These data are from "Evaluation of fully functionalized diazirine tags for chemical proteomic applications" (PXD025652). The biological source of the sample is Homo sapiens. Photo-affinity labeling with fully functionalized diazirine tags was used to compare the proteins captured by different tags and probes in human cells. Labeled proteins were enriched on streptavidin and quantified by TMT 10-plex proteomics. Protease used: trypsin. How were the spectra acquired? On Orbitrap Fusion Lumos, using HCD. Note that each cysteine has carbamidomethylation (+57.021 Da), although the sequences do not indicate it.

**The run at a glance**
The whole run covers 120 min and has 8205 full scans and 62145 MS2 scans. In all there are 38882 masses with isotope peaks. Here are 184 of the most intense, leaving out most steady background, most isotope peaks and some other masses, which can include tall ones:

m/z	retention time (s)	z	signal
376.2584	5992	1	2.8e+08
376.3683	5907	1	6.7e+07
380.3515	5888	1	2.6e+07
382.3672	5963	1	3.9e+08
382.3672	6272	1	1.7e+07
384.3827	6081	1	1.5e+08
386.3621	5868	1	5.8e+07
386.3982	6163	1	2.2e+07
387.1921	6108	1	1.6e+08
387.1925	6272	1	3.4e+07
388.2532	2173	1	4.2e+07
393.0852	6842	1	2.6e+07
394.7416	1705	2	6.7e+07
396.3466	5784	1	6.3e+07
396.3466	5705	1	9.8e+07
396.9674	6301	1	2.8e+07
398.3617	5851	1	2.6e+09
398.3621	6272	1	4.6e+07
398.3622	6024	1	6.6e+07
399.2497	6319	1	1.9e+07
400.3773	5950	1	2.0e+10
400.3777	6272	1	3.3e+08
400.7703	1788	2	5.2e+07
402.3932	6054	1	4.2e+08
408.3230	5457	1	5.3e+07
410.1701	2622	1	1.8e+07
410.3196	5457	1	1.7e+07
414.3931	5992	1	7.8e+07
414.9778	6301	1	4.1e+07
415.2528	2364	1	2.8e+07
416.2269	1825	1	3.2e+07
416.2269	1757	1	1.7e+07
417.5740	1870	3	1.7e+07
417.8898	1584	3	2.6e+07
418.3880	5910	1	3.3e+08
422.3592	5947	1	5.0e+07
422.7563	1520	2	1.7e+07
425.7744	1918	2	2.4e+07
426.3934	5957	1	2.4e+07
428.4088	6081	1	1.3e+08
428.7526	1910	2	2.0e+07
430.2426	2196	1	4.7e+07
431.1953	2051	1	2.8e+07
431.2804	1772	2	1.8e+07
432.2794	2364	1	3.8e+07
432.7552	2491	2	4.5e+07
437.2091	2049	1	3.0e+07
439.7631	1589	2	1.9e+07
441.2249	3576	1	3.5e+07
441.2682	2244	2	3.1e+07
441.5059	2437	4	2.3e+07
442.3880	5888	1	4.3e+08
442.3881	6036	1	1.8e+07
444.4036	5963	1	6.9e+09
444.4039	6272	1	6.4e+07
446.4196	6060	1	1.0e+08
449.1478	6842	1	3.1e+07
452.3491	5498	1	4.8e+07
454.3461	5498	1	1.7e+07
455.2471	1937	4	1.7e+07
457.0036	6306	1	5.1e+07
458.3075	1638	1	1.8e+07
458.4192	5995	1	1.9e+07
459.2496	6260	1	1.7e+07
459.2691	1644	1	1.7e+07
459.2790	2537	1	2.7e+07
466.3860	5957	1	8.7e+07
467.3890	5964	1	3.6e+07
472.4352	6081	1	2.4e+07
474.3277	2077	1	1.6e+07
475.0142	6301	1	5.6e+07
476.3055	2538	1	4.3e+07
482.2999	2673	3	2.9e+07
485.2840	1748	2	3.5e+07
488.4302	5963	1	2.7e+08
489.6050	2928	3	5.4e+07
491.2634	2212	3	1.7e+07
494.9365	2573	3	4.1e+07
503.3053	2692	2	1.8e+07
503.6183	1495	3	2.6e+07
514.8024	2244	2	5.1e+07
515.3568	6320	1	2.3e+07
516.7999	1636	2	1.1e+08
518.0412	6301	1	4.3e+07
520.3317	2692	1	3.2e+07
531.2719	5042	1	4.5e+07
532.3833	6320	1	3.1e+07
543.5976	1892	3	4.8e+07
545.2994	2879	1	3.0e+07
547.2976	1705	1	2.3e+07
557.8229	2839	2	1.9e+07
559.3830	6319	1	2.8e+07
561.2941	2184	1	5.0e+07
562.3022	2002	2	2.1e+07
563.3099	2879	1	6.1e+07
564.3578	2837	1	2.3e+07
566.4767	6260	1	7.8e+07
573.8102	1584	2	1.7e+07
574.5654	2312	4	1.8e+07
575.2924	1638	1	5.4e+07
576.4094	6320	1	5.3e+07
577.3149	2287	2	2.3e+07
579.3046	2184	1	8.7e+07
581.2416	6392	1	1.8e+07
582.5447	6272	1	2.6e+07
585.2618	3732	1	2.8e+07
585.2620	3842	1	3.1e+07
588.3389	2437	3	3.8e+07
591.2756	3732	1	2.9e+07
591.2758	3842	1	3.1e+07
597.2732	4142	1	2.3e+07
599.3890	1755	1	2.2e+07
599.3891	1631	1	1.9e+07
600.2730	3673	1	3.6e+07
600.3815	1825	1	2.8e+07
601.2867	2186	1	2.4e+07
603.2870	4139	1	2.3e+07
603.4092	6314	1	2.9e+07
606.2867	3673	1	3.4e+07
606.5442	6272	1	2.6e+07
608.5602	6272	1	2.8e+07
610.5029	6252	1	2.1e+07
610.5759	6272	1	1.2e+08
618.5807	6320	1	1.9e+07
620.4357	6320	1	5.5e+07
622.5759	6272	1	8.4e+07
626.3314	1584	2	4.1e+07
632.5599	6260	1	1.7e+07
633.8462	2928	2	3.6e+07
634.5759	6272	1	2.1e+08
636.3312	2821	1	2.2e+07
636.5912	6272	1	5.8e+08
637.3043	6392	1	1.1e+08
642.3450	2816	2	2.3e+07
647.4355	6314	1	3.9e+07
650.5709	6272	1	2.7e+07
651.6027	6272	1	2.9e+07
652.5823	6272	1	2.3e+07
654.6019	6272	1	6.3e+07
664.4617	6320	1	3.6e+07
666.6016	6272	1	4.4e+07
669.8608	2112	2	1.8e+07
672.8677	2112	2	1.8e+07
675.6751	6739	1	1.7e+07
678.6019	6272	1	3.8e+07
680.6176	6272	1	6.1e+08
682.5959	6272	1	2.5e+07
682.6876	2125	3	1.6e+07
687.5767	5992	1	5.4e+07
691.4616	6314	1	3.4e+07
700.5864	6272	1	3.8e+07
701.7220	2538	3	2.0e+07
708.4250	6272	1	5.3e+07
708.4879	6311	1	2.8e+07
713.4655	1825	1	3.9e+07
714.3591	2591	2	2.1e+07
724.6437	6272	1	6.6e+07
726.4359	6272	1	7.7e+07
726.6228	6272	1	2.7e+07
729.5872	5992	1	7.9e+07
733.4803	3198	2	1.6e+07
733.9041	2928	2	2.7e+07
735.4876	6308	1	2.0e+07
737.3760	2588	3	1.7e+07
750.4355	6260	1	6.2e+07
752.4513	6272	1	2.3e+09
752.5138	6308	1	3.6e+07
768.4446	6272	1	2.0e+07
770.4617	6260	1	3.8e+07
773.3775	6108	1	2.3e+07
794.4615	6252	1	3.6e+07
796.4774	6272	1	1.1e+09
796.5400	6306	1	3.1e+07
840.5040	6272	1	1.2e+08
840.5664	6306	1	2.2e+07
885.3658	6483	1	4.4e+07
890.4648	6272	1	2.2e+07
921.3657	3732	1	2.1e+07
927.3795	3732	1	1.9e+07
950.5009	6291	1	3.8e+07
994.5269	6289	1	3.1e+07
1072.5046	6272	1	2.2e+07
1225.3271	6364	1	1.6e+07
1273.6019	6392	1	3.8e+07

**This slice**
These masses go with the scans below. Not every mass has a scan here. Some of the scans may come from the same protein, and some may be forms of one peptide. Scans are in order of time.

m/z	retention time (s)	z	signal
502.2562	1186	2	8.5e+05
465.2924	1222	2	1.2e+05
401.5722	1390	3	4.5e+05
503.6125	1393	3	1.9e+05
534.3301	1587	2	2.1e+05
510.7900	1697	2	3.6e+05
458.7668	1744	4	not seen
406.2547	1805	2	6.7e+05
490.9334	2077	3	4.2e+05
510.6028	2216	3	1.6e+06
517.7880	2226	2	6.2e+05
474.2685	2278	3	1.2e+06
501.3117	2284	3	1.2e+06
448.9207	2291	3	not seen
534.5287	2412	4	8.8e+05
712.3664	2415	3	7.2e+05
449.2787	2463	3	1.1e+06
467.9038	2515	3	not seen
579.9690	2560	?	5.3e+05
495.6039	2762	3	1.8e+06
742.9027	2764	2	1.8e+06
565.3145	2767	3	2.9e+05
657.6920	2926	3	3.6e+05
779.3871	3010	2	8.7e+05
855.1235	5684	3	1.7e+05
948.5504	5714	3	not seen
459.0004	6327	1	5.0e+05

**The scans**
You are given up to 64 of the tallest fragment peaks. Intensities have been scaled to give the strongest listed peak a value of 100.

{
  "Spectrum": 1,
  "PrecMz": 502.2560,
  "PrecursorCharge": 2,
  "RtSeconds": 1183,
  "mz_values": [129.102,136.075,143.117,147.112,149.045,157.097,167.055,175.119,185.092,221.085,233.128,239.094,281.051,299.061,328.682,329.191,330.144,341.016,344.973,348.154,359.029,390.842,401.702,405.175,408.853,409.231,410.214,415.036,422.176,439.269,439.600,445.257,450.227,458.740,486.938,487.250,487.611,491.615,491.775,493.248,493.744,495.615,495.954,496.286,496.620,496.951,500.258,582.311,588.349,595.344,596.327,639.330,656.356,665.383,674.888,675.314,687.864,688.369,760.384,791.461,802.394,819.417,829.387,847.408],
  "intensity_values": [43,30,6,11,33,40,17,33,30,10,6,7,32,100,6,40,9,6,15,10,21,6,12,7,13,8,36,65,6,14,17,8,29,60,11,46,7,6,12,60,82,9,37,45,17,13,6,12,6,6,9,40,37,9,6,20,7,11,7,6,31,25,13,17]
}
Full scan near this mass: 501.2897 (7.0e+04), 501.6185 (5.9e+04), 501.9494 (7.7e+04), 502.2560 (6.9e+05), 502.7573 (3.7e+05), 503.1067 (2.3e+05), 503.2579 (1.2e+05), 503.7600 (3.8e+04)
Best hit: SPYGGGRPGR [99%]
Fragment matches:
  493.744 precursor-NH3 2+
  493.248 precursor-H2O 2+
  458.740 y9 2+
  157.097 a2
  639.330 y7-NH3
  329.191 y3
  656.356 y7
  410.214 y8 2+
  175.119 y1
  802.394 y8-NH3
  136.075 immonium Y
  185.092 b2
  450.227 y9-NH3 2+
  819.417 y8
  675.314 b7
  829.387 b9
  401.702 y8-NH3 2+
  582.311 y6-NH3
  348.154 b3
  330.144 b3-H2O
  405.175 b4
  328.682 y7 2+

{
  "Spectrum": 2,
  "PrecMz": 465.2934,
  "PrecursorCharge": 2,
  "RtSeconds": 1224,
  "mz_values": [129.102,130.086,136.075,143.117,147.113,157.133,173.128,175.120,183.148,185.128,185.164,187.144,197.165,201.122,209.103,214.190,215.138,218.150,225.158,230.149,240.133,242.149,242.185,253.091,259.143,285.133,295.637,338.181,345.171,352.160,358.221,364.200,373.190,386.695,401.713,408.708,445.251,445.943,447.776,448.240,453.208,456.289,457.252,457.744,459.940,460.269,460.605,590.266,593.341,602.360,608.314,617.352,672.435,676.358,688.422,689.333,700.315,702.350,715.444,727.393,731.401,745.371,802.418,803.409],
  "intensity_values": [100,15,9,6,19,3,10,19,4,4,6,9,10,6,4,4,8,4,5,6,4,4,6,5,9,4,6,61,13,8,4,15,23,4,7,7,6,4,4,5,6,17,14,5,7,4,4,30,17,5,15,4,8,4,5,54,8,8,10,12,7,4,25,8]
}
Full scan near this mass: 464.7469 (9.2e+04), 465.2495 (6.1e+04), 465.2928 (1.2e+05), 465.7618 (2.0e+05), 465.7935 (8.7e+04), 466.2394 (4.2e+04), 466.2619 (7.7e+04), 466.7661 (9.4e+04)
Best hit: LTLQQKAK [90%]
Fragment matches:
  129.102 y1-H2O
  147.113 y1
  456.289 y4-H2O
  130.086 y1-NH3
  715.444 y6
  187.144 a2
  215.138 b2
  201.122 y2-NH3
  602.360 y5
  218.150 y2
  358.221 y6 2+

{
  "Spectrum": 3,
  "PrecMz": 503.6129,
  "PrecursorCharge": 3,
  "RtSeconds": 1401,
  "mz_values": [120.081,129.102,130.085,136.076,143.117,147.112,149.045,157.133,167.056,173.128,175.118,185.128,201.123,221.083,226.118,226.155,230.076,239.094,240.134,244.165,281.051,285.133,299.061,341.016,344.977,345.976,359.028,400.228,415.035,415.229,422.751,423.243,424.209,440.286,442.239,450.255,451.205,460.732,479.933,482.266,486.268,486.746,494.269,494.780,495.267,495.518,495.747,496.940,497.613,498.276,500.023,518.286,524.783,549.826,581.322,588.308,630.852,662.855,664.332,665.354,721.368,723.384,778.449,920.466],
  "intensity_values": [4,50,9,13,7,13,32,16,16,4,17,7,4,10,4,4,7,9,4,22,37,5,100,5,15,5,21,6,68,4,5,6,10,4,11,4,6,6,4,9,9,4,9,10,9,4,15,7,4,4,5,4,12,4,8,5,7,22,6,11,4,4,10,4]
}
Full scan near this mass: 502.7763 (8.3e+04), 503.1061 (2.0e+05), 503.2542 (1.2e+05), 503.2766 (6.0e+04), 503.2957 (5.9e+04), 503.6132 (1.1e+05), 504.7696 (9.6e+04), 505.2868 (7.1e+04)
Best hit: ALYIKSTM[+15.9949]GKPQR [99%]
Fragment matches:
  662.855 y11 2+
  175.118 y1
  157.133 a2
  136.076 immonium Y
  524.783 y9 2+
  442.239 y11 3+
  581.322 y10 2+
  630.852 y11-CH4SO 2+
  185.128 b2
  400.228 y3
  460.732 y8 2+
  497.613 precursor-H2O 3+
  479.933 y12 3+
  920.466 y8

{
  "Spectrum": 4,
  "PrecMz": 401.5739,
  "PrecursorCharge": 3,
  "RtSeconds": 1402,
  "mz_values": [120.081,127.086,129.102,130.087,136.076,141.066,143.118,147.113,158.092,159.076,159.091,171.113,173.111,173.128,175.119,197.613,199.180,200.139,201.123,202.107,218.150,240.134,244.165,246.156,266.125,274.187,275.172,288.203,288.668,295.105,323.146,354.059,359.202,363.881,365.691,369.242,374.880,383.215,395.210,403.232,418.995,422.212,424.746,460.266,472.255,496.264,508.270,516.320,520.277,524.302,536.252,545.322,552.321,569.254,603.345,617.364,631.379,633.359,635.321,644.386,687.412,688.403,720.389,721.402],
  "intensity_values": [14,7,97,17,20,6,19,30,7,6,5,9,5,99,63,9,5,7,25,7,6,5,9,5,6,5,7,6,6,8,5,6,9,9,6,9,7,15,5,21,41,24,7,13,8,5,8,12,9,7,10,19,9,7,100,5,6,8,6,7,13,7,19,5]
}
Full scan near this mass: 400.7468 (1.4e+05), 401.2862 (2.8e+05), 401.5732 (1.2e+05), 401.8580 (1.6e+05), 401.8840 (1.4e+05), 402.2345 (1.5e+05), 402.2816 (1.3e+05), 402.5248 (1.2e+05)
Best hit: LGLAKSIHHAR [99%]
Fragment matches:
  175.119 y1
  720.389 y6
  143.118 a2
  545.322 y10 2+
  383.215 y3
  460.266 y8 2+
  363.881 y10 3+
  520.277 y4
  171.113 b2
  633.359 y5
  424.746 y7 2+
  158.092 y1-NH3
  246.156 y2

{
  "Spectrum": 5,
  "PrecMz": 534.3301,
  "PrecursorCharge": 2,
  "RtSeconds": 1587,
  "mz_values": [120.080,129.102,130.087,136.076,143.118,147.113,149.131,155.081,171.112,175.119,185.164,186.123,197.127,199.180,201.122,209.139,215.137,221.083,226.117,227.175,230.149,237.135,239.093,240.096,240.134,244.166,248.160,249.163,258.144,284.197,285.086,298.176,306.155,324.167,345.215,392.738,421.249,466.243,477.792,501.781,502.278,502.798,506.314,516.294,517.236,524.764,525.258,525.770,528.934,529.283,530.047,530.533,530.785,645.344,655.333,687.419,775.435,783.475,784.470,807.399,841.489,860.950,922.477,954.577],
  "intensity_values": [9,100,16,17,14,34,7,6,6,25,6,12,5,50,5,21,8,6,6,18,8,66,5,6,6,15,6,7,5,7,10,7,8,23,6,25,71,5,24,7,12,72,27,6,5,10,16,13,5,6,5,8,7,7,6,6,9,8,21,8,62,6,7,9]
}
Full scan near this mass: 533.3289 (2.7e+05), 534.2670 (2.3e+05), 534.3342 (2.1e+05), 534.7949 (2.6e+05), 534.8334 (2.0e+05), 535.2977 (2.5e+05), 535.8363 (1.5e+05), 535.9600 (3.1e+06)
Best hit: ILGPGLNKAGK [99%]
Fragment matches:
  129.102 y1-H2O
  421.249 y9 2+
  841.489 y9
  199.180 a2
  147.113 y1
  392.738 y8 2+
  477.792 y10 2+
  784.470 y8
  227.175 b2
  130.087 y1-NH3
  186.123 y2-H2O
  954.577 y10
  284.197 b3
  687.419 y7
  258.144 y3-NH3

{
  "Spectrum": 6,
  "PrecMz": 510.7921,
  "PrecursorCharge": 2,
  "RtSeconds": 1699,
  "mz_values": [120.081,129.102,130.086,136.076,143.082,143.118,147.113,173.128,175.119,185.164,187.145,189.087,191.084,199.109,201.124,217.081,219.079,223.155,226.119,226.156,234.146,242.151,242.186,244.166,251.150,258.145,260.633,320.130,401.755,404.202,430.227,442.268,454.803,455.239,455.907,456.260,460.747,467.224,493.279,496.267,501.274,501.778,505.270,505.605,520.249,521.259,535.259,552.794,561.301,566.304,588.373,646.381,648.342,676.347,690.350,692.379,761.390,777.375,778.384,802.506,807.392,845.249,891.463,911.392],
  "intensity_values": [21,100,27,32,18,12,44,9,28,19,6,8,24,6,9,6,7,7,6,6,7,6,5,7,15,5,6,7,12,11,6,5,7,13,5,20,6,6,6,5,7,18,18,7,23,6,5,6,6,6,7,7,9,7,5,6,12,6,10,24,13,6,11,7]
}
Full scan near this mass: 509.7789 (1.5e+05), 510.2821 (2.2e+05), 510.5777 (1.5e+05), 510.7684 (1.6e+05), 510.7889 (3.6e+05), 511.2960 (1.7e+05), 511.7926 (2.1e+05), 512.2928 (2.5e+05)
Best hit: SMTLKEAIK [99%]
Fragment matches:
  129.102 y1-H2O
  147.113 y1
  130.086 y1-NH3
  802.506 y7
  191.084 a2
  761.390 b7
  401.755 y7 2+
  588.373 y5
  219.079 b2
  320.130 b3
  561.301 b5
  442.268 y4-H2O
  242.186 y2-H2O
  690.350 b6

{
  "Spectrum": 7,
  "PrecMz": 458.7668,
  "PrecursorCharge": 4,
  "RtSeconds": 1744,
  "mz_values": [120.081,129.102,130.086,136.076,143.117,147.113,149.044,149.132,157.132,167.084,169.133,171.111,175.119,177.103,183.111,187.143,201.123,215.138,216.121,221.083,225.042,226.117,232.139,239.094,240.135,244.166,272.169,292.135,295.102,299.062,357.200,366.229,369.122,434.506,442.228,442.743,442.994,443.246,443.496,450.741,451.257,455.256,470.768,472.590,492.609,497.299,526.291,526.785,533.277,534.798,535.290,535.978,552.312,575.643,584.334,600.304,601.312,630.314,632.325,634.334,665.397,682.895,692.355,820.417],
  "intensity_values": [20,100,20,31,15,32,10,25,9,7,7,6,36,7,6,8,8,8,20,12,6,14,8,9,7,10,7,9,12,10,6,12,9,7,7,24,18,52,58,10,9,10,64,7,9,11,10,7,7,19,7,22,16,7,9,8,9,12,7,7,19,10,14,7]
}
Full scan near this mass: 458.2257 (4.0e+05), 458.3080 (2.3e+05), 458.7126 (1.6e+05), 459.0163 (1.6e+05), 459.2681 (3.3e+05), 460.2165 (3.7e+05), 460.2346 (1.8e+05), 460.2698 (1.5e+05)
Best hit: SHTILLVQPTKRPEGR [90%]
Fragment matches:
  470.768 y8 2+
  175.119 y1
  665.397 b6
  534.798 y9 2+
  552.312 b5
  584.334 y10 2+
  232.139 y2

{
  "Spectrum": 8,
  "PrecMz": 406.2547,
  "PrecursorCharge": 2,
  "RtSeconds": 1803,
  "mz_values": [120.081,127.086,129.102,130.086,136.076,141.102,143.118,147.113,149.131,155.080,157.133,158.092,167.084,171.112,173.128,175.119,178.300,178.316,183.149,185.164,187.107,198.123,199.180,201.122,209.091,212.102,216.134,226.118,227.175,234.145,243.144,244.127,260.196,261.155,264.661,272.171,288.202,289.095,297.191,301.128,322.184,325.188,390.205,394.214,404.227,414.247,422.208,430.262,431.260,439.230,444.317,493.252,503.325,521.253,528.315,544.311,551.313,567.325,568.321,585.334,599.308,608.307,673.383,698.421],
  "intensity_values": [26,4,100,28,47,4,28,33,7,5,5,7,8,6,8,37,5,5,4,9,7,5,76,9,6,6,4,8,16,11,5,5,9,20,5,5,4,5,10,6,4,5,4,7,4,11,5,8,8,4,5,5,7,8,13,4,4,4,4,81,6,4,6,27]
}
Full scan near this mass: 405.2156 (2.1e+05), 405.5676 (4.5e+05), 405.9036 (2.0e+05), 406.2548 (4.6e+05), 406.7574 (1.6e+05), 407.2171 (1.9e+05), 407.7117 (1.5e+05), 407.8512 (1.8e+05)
Against scan 5, this peptide measures about 256.15 Da lighter. The peaks in common include scan 5's b2 and y1. Moved by the same mass, divided by the ion's charge: that scan's y7 to 431.260 (y4 here), y8 to 528.315 (y5 here), y8 2+ to 264.661 (y5 2+ here), y9 to 585.334 (y6 here), y10 to 698.421 (y7 here).
Best hit: ILGPGLNK [99%]
Fragment matches:
  129.102 y1-H2O
  585.334 y6
  199.180 a2
  147.113 y1
  130.086 y1-NH3
  698.421 y7
  261.155 y2
  227.175 b2
  528.315 y5
  431.260 y4
  212.102 internal GPG
  243.144 y2-H2O
  325.188 internal LGPG
  244.127 y2-NH3
  264.661 y5 2+
  216.134 y4 2+

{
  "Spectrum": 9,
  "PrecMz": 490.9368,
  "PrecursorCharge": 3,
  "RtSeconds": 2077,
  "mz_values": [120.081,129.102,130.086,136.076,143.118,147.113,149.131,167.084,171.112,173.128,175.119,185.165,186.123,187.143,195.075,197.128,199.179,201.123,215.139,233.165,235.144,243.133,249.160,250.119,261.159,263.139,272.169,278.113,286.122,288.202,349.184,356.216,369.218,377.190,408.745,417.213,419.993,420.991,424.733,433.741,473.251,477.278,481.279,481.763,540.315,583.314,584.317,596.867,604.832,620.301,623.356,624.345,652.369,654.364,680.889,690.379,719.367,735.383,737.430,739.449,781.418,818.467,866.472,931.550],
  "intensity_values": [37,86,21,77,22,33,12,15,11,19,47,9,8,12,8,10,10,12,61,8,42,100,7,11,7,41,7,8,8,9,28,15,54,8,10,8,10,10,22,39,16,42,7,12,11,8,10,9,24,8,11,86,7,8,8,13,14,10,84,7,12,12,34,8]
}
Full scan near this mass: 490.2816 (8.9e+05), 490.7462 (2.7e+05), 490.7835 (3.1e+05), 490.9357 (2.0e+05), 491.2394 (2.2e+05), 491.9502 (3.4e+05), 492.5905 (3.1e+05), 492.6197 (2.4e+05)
Best hit: YVNYIKTSEVVR [98%]
Fragment matches:
  136.076 immonium Y
  175.119 y1
  235.144 a2
  263.139 b2
  349.184 a3
  604.832 y10 2+
  690.379 y6
  818.467 y7
  781.418 b6
  654.364 y11 2+
  931.550 y8

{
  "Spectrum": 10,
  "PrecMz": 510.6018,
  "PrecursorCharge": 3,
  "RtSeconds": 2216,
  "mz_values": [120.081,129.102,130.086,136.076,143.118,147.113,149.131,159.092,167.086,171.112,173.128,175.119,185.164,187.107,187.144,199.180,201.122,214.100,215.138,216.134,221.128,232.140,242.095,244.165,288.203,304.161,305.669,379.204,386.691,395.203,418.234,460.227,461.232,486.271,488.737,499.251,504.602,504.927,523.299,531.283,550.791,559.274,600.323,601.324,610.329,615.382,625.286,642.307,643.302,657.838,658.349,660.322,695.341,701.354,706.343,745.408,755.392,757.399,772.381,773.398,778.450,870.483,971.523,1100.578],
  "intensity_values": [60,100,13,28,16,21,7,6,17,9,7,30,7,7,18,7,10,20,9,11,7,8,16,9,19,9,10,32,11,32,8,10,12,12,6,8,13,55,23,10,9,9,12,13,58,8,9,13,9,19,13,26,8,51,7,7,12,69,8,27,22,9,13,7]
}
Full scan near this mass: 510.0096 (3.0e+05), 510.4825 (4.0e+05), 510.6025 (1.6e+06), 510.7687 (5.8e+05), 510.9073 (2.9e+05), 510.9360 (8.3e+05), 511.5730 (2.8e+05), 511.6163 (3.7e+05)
Best hit: KSDVETIFSKYGR [99%]
Fragment matches:
  757.399 y6
  120.081 immonium F
  610.329 y5
  504.927 precursor-NH3 3+
  701.354 y12 2+
  379.204 y6 2+
  395.203 y3
  175.119 y1
  136.076 immonium Y
  773.398 b7
  660.322 b6
  523.299 y4
  657.838 y11 2+
  187.144 internal TI-CO
  971.523 y8
  504.602 precursor-H2O 3+
  642.307 b6-H2O
  600.323 y10 2+
  755.392 b7-H2O
  486.271 y8 2+
  216.134 b2
  305.669 y5 2+
  870.483 y7
  550.791 y9 2+
  215.138 internal TI
  559.274 b5
  232.140 y2
  1100.578 y9
  745.408 a7

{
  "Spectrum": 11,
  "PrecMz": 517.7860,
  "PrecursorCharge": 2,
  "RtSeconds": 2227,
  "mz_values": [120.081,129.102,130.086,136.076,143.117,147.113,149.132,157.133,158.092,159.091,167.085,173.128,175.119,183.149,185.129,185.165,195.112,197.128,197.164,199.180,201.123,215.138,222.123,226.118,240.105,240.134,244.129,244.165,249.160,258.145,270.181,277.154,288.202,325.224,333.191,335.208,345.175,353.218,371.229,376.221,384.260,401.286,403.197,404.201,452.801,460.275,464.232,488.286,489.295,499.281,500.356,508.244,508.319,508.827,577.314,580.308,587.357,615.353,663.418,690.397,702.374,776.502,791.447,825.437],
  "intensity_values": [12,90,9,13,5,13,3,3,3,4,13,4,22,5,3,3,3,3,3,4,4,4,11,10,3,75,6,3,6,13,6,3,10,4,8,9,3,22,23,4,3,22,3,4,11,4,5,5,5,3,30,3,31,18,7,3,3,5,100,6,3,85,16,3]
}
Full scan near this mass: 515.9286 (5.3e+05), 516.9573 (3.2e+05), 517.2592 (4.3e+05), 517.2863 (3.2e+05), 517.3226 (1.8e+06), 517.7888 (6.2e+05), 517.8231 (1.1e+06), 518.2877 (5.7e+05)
Best hit: DKTIIMWK [90%]
Fragment matches:
  129.102 y1-H2O
  791.447 y6
  147.113 y1
  226.118 b2-H2O
  130.086 y1-NH3
  333.191 y2
  577.314 y4
  244.129 b2
  690.397 y5
  464.232 y3
  460.275 y7 2+
  159.091 immonium W
  345.175 b3
Likely also present: EKIYVLLR, 2+, precursor 517.32. Ions: y1 175.119, b2 258.145, y2 288.202, b3 371.229, y3 401.286, y4 500.356, y5 663.418, y6 776.502

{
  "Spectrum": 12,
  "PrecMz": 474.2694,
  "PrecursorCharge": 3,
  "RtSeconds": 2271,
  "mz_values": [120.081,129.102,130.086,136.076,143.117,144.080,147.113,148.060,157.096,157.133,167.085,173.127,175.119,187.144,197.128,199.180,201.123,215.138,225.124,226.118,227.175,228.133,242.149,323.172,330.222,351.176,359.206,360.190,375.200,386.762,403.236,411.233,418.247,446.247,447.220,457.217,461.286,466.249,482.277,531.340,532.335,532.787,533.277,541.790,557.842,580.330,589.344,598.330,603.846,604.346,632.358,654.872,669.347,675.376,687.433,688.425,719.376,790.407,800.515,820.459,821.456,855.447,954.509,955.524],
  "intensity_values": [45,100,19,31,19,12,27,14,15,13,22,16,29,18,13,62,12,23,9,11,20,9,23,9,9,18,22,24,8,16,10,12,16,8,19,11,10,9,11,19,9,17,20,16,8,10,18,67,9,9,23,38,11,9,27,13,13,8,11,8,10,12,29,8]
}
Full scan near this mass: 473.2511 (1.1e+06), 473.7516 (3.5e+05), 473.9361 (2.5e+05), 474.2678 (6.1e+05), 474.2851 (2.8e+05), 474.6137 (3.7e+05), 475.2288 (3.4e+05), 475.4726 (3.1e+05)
Best hit: DKTIIM[+15.9949]WKLTR [90%]
Fragment matches:
  175.119 y1
  589.344 y9 2+
  351.176 b6-NH3 2+
  226.118 b2-H2O
  482.277 y7 2+
  580.330 y9-H2O 2+

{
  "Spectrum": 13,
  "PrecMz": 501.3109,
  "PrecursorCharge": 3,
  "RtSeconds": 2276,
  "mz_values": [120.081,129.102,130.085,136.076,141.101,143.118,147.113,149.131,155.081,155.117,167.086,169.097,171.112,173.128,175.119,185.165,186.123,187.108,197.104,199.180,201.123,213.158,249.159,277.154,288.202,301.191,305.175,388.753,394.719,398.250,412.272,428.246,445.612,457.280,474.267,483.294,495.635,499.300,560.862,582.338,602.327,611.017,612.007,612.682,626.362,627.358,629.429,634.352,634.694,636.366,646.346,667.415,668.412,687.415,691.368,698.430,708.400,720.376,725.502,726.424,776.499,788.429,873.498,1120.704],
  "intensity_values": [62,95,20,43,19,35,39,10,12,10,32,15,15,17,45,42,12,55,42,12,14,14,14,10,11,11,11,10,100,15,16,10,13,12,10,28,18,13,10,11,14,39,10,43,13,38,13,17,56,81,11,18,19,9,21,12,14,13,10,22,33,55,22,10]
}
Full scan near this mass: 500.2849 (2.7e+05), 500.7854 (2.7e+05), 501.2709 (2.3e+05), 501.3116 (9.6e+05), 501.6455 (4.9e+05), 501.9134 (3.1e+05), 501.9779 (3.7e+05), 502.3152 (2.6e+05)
Best hit: RLQTQVFKLGLAK [99%]
Fragment matches:
  129.102 y1-H2O
  120.081 immonium F
  147.113 y1
  627.358 b5
  776.499 y7
  873.498 b7
  726.424 b6
  130.085 y1-NH3
  495.635 precursor-NH3 3+
  398.250 b3
  201.123 y2-NH3
  499.300 b4
  629.429 y6
  698.430 a6
  305.175 b5-H2O 2+
  428.246 b7-H2O 2+
  388.753 y7 2+

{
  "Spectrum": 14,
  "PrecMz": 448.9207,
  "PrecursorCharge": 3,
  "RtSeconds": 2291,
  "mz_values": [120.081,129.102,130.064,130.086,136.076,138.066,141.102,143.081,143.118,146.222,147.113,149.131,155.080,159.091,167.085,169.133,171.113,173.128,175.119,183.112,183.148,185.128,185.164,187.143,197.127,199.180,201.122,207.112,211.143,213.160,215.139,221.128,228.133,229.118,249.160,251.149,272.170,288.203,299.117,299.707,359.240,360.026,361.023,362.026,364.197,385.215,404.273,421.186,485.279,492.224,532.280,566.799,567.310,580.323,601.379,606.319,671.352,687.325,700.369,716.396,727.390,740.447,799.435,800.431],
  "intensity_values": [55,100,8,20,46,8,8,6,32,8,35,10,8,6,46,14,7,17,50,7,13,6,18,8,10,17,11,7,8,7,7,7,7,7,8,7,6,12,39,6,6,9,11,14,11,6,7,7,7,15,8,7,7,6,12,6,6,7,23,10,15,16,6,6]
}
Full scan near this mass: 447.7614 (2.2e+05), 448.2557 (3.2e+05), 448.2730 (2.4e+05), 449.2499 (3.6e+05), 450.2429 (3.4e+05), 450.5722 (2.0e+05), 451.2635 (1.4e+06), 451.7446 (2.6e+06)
Best hit: LVKVWNLANCK [90%]
Fragment matches:
  129.102 y1-H2O
  147.113 y1
  130.086 y1-NH3
  185.164 a2
  740.447 b6
  492.224 y4
  421.186 y3
  566.799 y9 2+
  213.160 b2
  159.091 immonium W

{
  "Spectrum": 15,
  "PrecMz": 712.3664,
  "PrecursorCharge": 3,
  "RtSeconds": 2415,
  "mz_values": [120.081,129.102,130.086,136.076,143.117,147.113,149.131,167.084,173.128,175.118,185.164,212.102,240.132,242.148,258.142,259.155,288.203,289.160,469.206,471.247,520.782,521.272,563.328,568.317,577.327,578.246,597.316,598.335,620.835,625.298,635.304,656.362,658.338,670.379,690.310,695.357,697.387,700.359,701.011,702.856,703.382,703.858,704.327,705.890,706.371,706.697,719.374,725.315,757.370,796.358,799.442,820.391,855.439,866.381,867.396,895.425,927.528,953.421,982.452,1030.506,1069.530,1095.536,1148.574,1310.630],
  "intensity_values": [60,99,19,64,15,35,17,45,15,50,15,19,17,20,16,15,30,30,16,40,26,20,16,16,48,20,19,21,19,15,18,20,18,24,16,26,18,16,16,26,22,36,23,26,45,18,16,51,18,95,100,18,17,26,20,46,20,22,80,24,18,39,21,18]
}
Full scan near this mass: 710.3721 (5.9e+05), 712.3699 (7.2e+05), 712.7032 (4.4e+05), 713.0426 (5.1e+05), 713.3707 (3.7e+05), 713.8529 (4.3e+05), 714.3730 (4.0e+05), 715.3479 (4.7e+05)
Best hit: RFVGHTKDVLSVAFSSDNR [99%]
Fragment matches:
  796.358 y7
  982.452 y9
  120.081 immonium F
  725.315 y6
  175.118 y1
  577.327 b10 2+
  895.425 y8
  706.371 precursor-H2O 3+
  471.247 b8 2+
  1095.536 y10
  289.160 y2
  520.782 b9 2+
  705.890 b13 2+
  670.379 b12 2+
  578.246 y5
  620.835 b11 2+
  597.316 b5
  697.387 b13-NH3 2+
  706.697 precursor-NH3 3+
  240.132 internal SVA-H2O
  258.142 internal SVA
  719.374 y13 2+
  568.317 b10-H2O 2+

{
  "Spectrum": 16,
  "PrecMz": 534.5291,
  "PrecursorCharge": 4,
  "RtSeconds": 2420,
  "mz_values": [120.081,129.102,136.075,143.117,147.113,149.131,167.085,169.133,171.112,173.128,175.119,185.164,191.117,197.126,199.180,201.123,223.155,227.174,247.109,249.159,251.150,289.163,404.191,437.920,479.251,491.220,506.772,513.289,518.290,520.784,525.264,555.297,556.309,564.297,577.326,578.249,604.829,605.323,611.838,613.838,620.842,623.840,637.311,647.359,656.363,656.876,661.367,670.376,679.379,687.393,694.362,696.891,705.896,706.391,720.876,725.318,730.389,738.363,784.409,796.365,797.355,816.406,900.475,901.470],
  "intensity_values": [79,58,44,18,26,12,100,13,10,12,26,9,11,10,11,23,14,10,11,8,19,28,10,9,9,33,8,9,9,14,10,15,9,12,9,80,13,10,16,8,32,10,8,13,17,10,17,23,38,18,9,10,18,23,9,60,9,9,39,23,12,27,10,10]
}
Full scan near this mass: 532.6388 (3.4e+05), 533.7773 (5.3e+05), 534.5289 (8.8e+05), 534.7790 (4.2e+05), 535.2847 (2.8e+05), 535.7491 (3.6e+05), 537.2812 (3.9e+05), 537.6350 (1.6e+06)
The same neutral mass as scan 15, in a different charge state and at about the same time. The peaks in common include that scan's b11 2+, b12 2+, b13 2+, y1, y2, y5, y6 and y7.
Best hit: RFVGHTKDVLSVAFSSDNR [99%]
Fragment matches:
  578.249 y5
  120.081 immonium F
  725.318 y6
  491.220 y4
  620.842 b11 2+
  289.163 y2
  175.119 y1
  670.376 b12 2+
  796.365 y7
  705.896 b13 2+
  661.367 b12-H2O 2+
  611.838 b11-H2O 2+
  520.784 b9 2+
  404.191 y3
  696.891 b13-H2O 2+
  577.326 b10 2+

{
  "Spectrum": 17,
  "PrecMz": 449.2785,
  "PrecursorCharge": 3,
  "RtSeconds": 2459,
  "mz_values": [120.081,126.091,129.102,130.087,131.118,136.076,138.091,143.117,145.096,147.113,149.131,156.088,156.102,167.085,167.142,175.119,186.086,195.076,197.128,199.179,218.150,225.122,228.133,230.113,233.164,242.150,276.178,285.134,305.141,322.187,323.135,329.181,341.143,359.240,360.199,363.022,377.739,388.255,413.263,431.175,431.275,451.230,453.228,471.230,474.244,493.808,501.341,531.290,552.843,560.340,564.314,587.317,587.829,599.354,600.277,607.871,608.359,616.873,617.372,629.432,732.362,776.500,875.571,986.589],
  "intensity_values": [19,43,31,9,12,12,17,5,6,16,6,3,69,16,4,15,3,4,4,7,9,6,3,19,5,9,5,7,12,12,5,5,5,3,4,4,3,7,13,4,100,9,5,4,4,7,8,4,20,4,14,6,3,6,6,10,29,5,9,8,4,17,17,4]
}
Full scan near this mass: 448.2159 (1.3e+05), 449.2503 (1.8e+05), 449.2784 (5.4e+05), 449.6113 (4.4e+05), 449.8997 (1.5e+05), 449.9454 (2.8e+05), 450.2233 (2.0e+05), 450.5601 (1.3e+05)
Against scan 13, this peptide measures about 156.10 Da lighter. Recurring here: that scan's y1, y6 and y7. Moved by the same mass: that scan's b3 to 242.150 (b2 here).
Best hit: LQTQVFKLGLAK [99%]
Fragment matches:
  129.102 y1-H2O
  608.359 y11-NH3 2+
  552.843 y10 2+
  120.081 immonium F
  875.571 y8
  776.500 y7
  147.113 y1
  607.871 y11-H2O 2+
  242.150 b2
  130.087 y1-NH3
  218.150 y2
  629.432 y6
  501.341 y5
  388.255 y4
  493.808 y9-NH3 2+
  225.122 b2-NH3
  616.873 y11 2+
  329.181 internal TQV

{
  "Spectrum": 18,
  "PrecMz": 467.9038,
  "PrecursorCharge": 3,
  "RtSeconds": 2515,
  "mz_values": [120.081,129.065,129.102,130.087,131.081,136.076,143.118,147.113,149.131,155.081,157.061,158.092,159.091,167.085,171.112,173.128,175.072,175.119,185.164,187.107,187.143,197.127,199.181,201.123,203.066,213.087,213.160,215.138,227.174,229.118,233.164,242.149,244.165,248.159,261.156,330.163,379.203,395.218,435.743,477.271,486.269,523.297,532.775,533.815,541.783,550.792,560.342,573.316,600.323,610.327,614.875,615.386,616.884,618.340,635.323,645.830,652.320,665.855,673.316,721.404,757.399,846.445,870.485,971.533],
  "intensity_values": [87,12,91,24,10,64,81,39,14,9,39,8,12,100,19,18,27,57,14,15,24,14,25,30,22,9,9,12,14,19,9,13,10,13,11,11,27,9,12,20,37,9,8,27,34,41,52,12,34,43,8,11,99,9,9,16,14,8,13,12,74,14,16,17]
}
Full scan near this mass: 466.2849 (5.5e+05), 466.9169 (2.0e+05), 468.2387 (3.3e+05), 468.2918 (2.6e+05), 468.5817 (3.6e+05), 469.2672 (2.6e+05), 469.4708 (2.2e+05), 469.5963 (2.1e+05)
Against scan 10, this peptide measures about 128.09 Da lighter. Recurring here: scan 10's y5, y6, y6 2+, y7, y8, y8 2+, y9 2+ and y10 2+.
Best hit: SDVETIFSKYGR [99%]
Fragment matches:
  120.081 immonium F
  757.399 y6
  136.076 immonium Y
  175.119 y1
  610.327 y5
  550.792 y9 2+
  486.269 y8 2+
  541.783 y9-H2O 2+
  600.323 y10 2+
  175.072 a2
  379.203 y6 2+
  203.066 b2
  971.533 y8
  870.485 y7
  435.743 y7 2+
  330.163 internal VET
  523.297 y4
  158.092 y1-NH3

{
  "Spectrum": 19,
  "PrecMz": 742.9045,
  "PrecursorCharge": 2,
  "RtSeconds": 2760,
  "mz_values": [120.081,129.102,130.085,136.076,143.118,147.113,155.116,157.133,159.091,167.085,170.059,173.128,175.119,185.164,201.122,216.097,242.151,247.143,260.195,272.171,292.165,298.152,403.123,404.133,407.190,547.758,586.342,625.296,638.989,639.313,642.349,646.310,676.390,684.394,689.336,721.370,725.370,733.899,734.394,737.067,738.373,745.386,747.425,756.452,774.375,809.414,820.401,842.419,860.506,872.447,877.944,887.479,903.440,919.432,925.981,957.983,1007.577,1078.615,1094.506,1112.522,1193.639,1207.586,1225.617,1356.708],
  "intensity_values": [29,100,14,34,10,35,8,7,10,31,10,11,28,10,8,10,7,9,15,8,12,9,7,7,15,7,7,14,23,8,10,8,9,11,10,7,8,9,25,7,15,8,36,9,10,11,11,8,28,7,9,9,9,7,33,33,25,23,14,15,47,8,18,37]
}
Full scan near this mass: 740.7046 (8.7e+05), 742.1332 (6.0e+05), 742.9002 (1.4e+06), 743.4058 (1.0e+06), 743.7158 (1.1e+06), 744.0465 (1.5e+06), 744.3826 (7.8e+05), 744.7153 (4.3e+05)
Best hit: KYDAFLASESLIK [99%]
Fragment matches:
  129.102 y1-H2O
  1193.639 y11
  1356.708 y12
  747.425 y7
  147.113 y1
  136.076 immonium Y
  120.081 immonium F
  860.506 y8
  1007.577 y9
  734.394 precursor-NH3 2+
  1078.615 y10
  1225.617 b11
  407.190 b3
  260.195 y2
  1112.522 b10
  738.373 b6
  1094.506 b10-H2O
  130.085 y1-NH3
  625.296 b5
  292.165 b2
  173.128 internal SL-CO
  809.414 b7
  733.899 precursor-H2O 2+
  676.390 y6
  1207.586 b11-H2O
  201.122 internal SL
  547.758 b10-H2O 2+

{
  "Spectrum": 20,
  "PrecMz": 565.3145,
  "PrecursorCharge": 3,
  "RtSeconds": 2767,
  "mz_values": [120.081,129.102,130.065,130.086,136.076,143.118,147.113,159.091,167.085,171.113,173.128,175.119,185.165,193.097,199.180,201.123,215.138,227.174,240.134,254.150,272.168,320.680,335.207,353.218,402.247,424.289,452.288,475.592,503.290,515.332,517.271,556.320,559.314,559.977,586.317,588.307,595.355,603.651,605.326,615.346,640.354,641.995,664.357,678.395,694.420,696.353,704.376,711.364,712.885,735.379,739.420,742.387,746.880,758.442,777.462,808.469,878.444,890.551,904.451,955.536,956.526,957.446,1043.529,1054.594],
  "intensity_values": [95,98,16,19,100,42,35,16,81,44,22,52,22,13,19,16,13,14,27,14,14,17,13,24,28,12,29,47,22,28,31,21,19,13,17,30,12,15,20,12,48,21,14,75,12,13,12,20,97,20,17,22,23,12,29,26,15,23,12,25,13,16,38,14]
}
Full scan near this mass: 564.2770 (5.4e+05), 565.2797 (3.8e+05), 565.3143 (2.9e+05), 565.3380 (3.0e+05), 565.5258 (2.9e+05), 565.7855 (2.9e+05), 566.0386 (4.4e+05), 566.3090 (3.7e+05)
Best hit: AVVPGVKPQDWISAAR [90%]
Fragment matches:
  712.885 y13 2+
  175.119 y1
  475.592 y13 3+
  171.113 b2
  143.118 a2
  1043.529 y9
  559.314 precursor-H2O 3+
  586.317 y10 2+
  159.091 immonium W
  664.357 y12 2+
  704.376 y13-NH3 2+

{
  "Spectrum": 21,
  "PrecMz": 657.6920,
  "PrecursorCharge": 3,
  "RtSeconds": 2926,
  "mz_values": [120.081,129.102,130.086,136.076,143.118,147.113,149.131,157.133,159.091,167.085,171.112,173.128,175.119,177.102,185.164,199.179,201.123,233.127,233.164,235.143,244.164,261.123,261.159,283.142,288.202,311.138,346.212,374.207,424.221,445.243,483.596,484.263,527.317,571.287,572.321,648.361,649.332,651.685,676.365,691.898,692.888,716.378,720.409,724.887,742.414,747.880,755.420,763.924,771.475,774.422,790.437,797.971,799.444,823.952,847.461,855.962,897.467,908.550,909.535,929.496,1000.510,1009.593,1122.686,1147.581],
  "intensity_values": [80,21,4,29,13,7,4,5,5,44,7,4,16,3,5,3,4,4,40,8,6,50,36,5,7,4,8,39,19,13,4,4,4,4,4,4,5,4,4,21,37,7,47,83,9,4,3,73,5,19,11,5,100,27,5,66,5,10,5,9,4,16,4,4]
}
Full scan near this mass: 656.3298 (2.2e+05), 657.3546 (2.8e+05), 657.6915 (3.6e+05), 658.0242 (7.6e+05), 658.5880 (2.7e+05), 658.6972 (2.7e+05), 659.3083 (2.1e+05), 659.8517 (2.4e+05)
Best hit: [+42.0106]-AFLASGPYLTHQQKVLR [90%]
Fragment matches:
  799.444 y14 2+
  120.081 immonium F
  763.924 y13 2+
  261.123 b2
  720.409 y12 2+
  233.164 internal FL-CO
  374.207 b3
  261.159 internal FL
  136.076 immonium Y
  691.898 y11 2+
  1009.593 y8
  175.119 y1
  445.243 b4
  790.437 y14-H2O 2+
  908.550 y7
  346.212 a3
  288.202 y2
  571.287 b6-H2O
  233.127 a2

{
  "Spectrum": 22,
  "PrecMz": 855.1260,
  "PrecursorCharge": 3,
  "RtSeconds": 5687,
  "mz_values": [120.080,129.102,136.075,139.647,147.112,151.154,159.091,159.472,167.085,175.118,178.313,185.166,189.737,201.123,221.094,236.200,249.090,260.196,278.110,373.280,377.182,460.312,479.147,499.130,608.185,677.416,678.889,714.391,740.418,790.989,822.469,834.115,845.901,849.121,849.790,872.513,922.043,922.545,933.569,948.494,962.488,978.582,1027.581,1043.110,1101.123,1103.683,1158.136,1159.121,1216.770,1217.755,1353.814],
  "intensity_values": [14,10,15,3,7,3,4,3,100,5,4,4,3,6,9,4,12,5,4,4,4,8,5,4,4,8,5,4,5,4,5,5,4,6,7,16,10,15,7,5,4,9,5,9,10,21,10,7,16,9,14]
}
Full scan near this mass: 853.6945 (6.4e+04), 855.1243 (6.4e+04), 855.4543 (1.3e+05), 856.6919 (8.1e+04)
Best hit: M[+15.9949]TDDELVYNIHLAVNFLVSLLK [90%]
Fragment matches:
  1103.683 y10
  1216.770 y11
  872.513 y15 2+
  136.075 immonium Y
  922.545 y16 2+ iso1
  1353.814 y12
  120.080 immonium F
  249.090 b2
  922.043 y16 2+
  1158.136 y20 2+
  129.102 y1-H2O
  1043.110 y18 2+
  978.582 y17 2+
  221.094 a2
  460.312 y4
  677.416 y12 2+
  933.569 y8
  147.112 y1
  201.123 internal SL
  849.121 precursor-H2O 3+
  260.196 y2
  479.147 b4
  377.182 internal VYN
  608.185 b5
  790.989 y14 2+
  373.280 y3

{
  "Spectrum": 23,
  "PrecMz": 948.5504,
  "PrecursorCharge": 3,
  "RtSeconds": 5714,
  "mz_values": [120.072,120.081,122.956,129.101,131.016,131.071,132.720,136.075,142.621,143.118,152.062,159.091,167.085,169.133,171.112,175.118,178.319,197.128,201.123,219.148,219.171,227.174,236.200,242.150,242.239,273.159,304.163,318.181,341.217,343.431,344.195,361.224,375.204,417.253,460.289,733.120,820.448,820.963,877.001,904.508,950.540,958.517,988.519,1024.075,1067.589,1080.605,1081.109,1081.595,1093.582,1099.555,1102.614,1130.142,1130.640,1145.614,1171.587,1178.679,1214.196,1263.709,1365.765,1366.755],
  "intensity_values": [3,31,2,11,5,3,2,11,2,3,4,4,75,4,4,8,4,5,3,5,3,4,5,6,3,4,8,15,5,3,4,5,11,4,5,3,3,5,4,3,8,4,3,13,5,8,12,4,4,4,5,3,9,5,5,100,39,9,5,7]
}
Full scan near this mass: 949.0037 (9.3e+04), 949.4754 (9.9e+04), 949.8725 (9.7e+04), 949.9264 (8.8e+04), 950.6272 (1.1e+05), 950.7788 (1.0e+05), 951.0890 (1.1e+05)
Best hit: LGFVAPVLFFILALQTGLSGLRPEER [90%]
Fragment matches:
  1178.679 y21 2+
  1214.196 y22 2+
  120.081 immonium F
  318.181 b3
  1024.075 y18 2+
  1081.109 y19 2+ iso1
  375.204 internal GFVA
  1263.709 y23 2+
  1130.640 y20 2+ iso1
  1080.605 y19 2+
  304.163 y2
  175.118 y1
  950.540 y17 2+
  242.150 internal LQ
  197.128 internal PV
  1365.765 y25 2+
  169.133 internal PV-CO
  227.174 internal IL
  171.112 b2
  417.253 b4
  877.001 y16 2+
  1130.142 y20 2+
  820.448 y15 2+
  201.123 internal LS
  143.118 a2

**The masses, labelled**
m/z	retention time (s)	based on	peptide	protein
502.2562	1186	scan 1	SPYGGGRPGR	RPS9
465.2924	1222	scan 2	LTLQQKAK	SNRNP200
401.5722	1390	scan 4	LGLAKSIHHAR	RPS9
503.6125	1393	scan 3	ALYIKSTM[+15.9949]GKPQR	RPL10A
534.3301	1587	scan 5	ILGPGLNKAGK	RPL10A
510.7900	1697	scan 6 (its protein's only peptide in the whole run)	SMTLKEAIK	PSMA5 (rests on one peptide)
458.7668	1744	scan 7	SHTILLVQPTKRPEGR	ERH
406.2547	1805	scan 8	ILGPGLNK	RPL10A
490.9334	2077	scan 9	YVNYIKTSEVVR	EMC7
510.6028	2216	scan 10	KSDVETIFSKYGR	RALY
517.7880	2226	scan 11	DKTIIMWK	RACK1
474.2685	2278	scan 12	DKTIIM[+15.9949]WKLTR	RACK1
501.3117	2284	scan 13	RLQTQVFKLGLAK	RPS9
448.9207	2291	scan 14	LVKVWNLANCK	RACK1
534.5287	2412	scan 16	RFVGHTKDVLSVAFSSDNR	RACK1
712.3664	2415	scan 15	RFVGHTKDVLSVAFSSDNR	RACK1
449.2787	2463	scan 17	LQTQVFKLGLAK	RPS9
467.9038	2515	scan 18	SDVETIFSKYGR	RALY
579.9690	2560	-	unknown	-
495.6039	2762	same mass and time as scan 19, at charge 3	KYDAFLASESLIK	RPL10A
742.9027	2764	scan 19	KYDAFLASESLIK	RPL10A
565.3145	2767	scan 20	AVVPGVKPQDWISAAR	EMC7
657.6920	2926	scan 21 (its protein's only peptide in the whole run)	[+42.0106]-AFLASGPYLTHQQKVLR	NDUFB9 (rests on one peptide)
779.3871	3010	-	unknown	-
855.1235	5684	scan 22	M[+15.9949]TDDELVYNIHLAVNFLVSLLK	RPL10A
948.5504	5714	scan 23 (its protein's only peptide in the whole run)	LGFVAPVLFFILALQTGLSGLRPEER	RNF139 (rests on one peptide)
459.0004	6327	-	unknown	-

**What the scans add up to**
- Scans 1, 4, 13 and 17: 4 peptides of Small ribosomal subunit protein uS4 (RPS9, P46781). These scans cover residues 109-127 and 163-172 of its 194 residues.
- Scans 3, 5, 8, 19 and 22: 5 peptides of Large ribosomal subunit protein uL1 (RPL10A, P62906). These scans cover residues 106-118, 123-133, 174-195 and 203-215 of its 217 residues.
- Scans 9 and 20: 2 peptides of Endoplasmic reticulum membrane protein complex subunit 7 (EMC7, Q9NPA0). These scans cover residues 51-66 and 122-133 of its 242 residues.
- Scans 10 and 18: 2 peptides of RNA-binding protein Raly (RALY, Q9UKM9). These scans cover residues 35-47 of its 306 residues.
- Scans 11, 12, 14, 15 and 16: 4 peptides of Small ribosomal subunit protein RACK1 (RACK1, P63244). These scans cover residues 37-47, 100-118 and 173-183 of its 317 residues.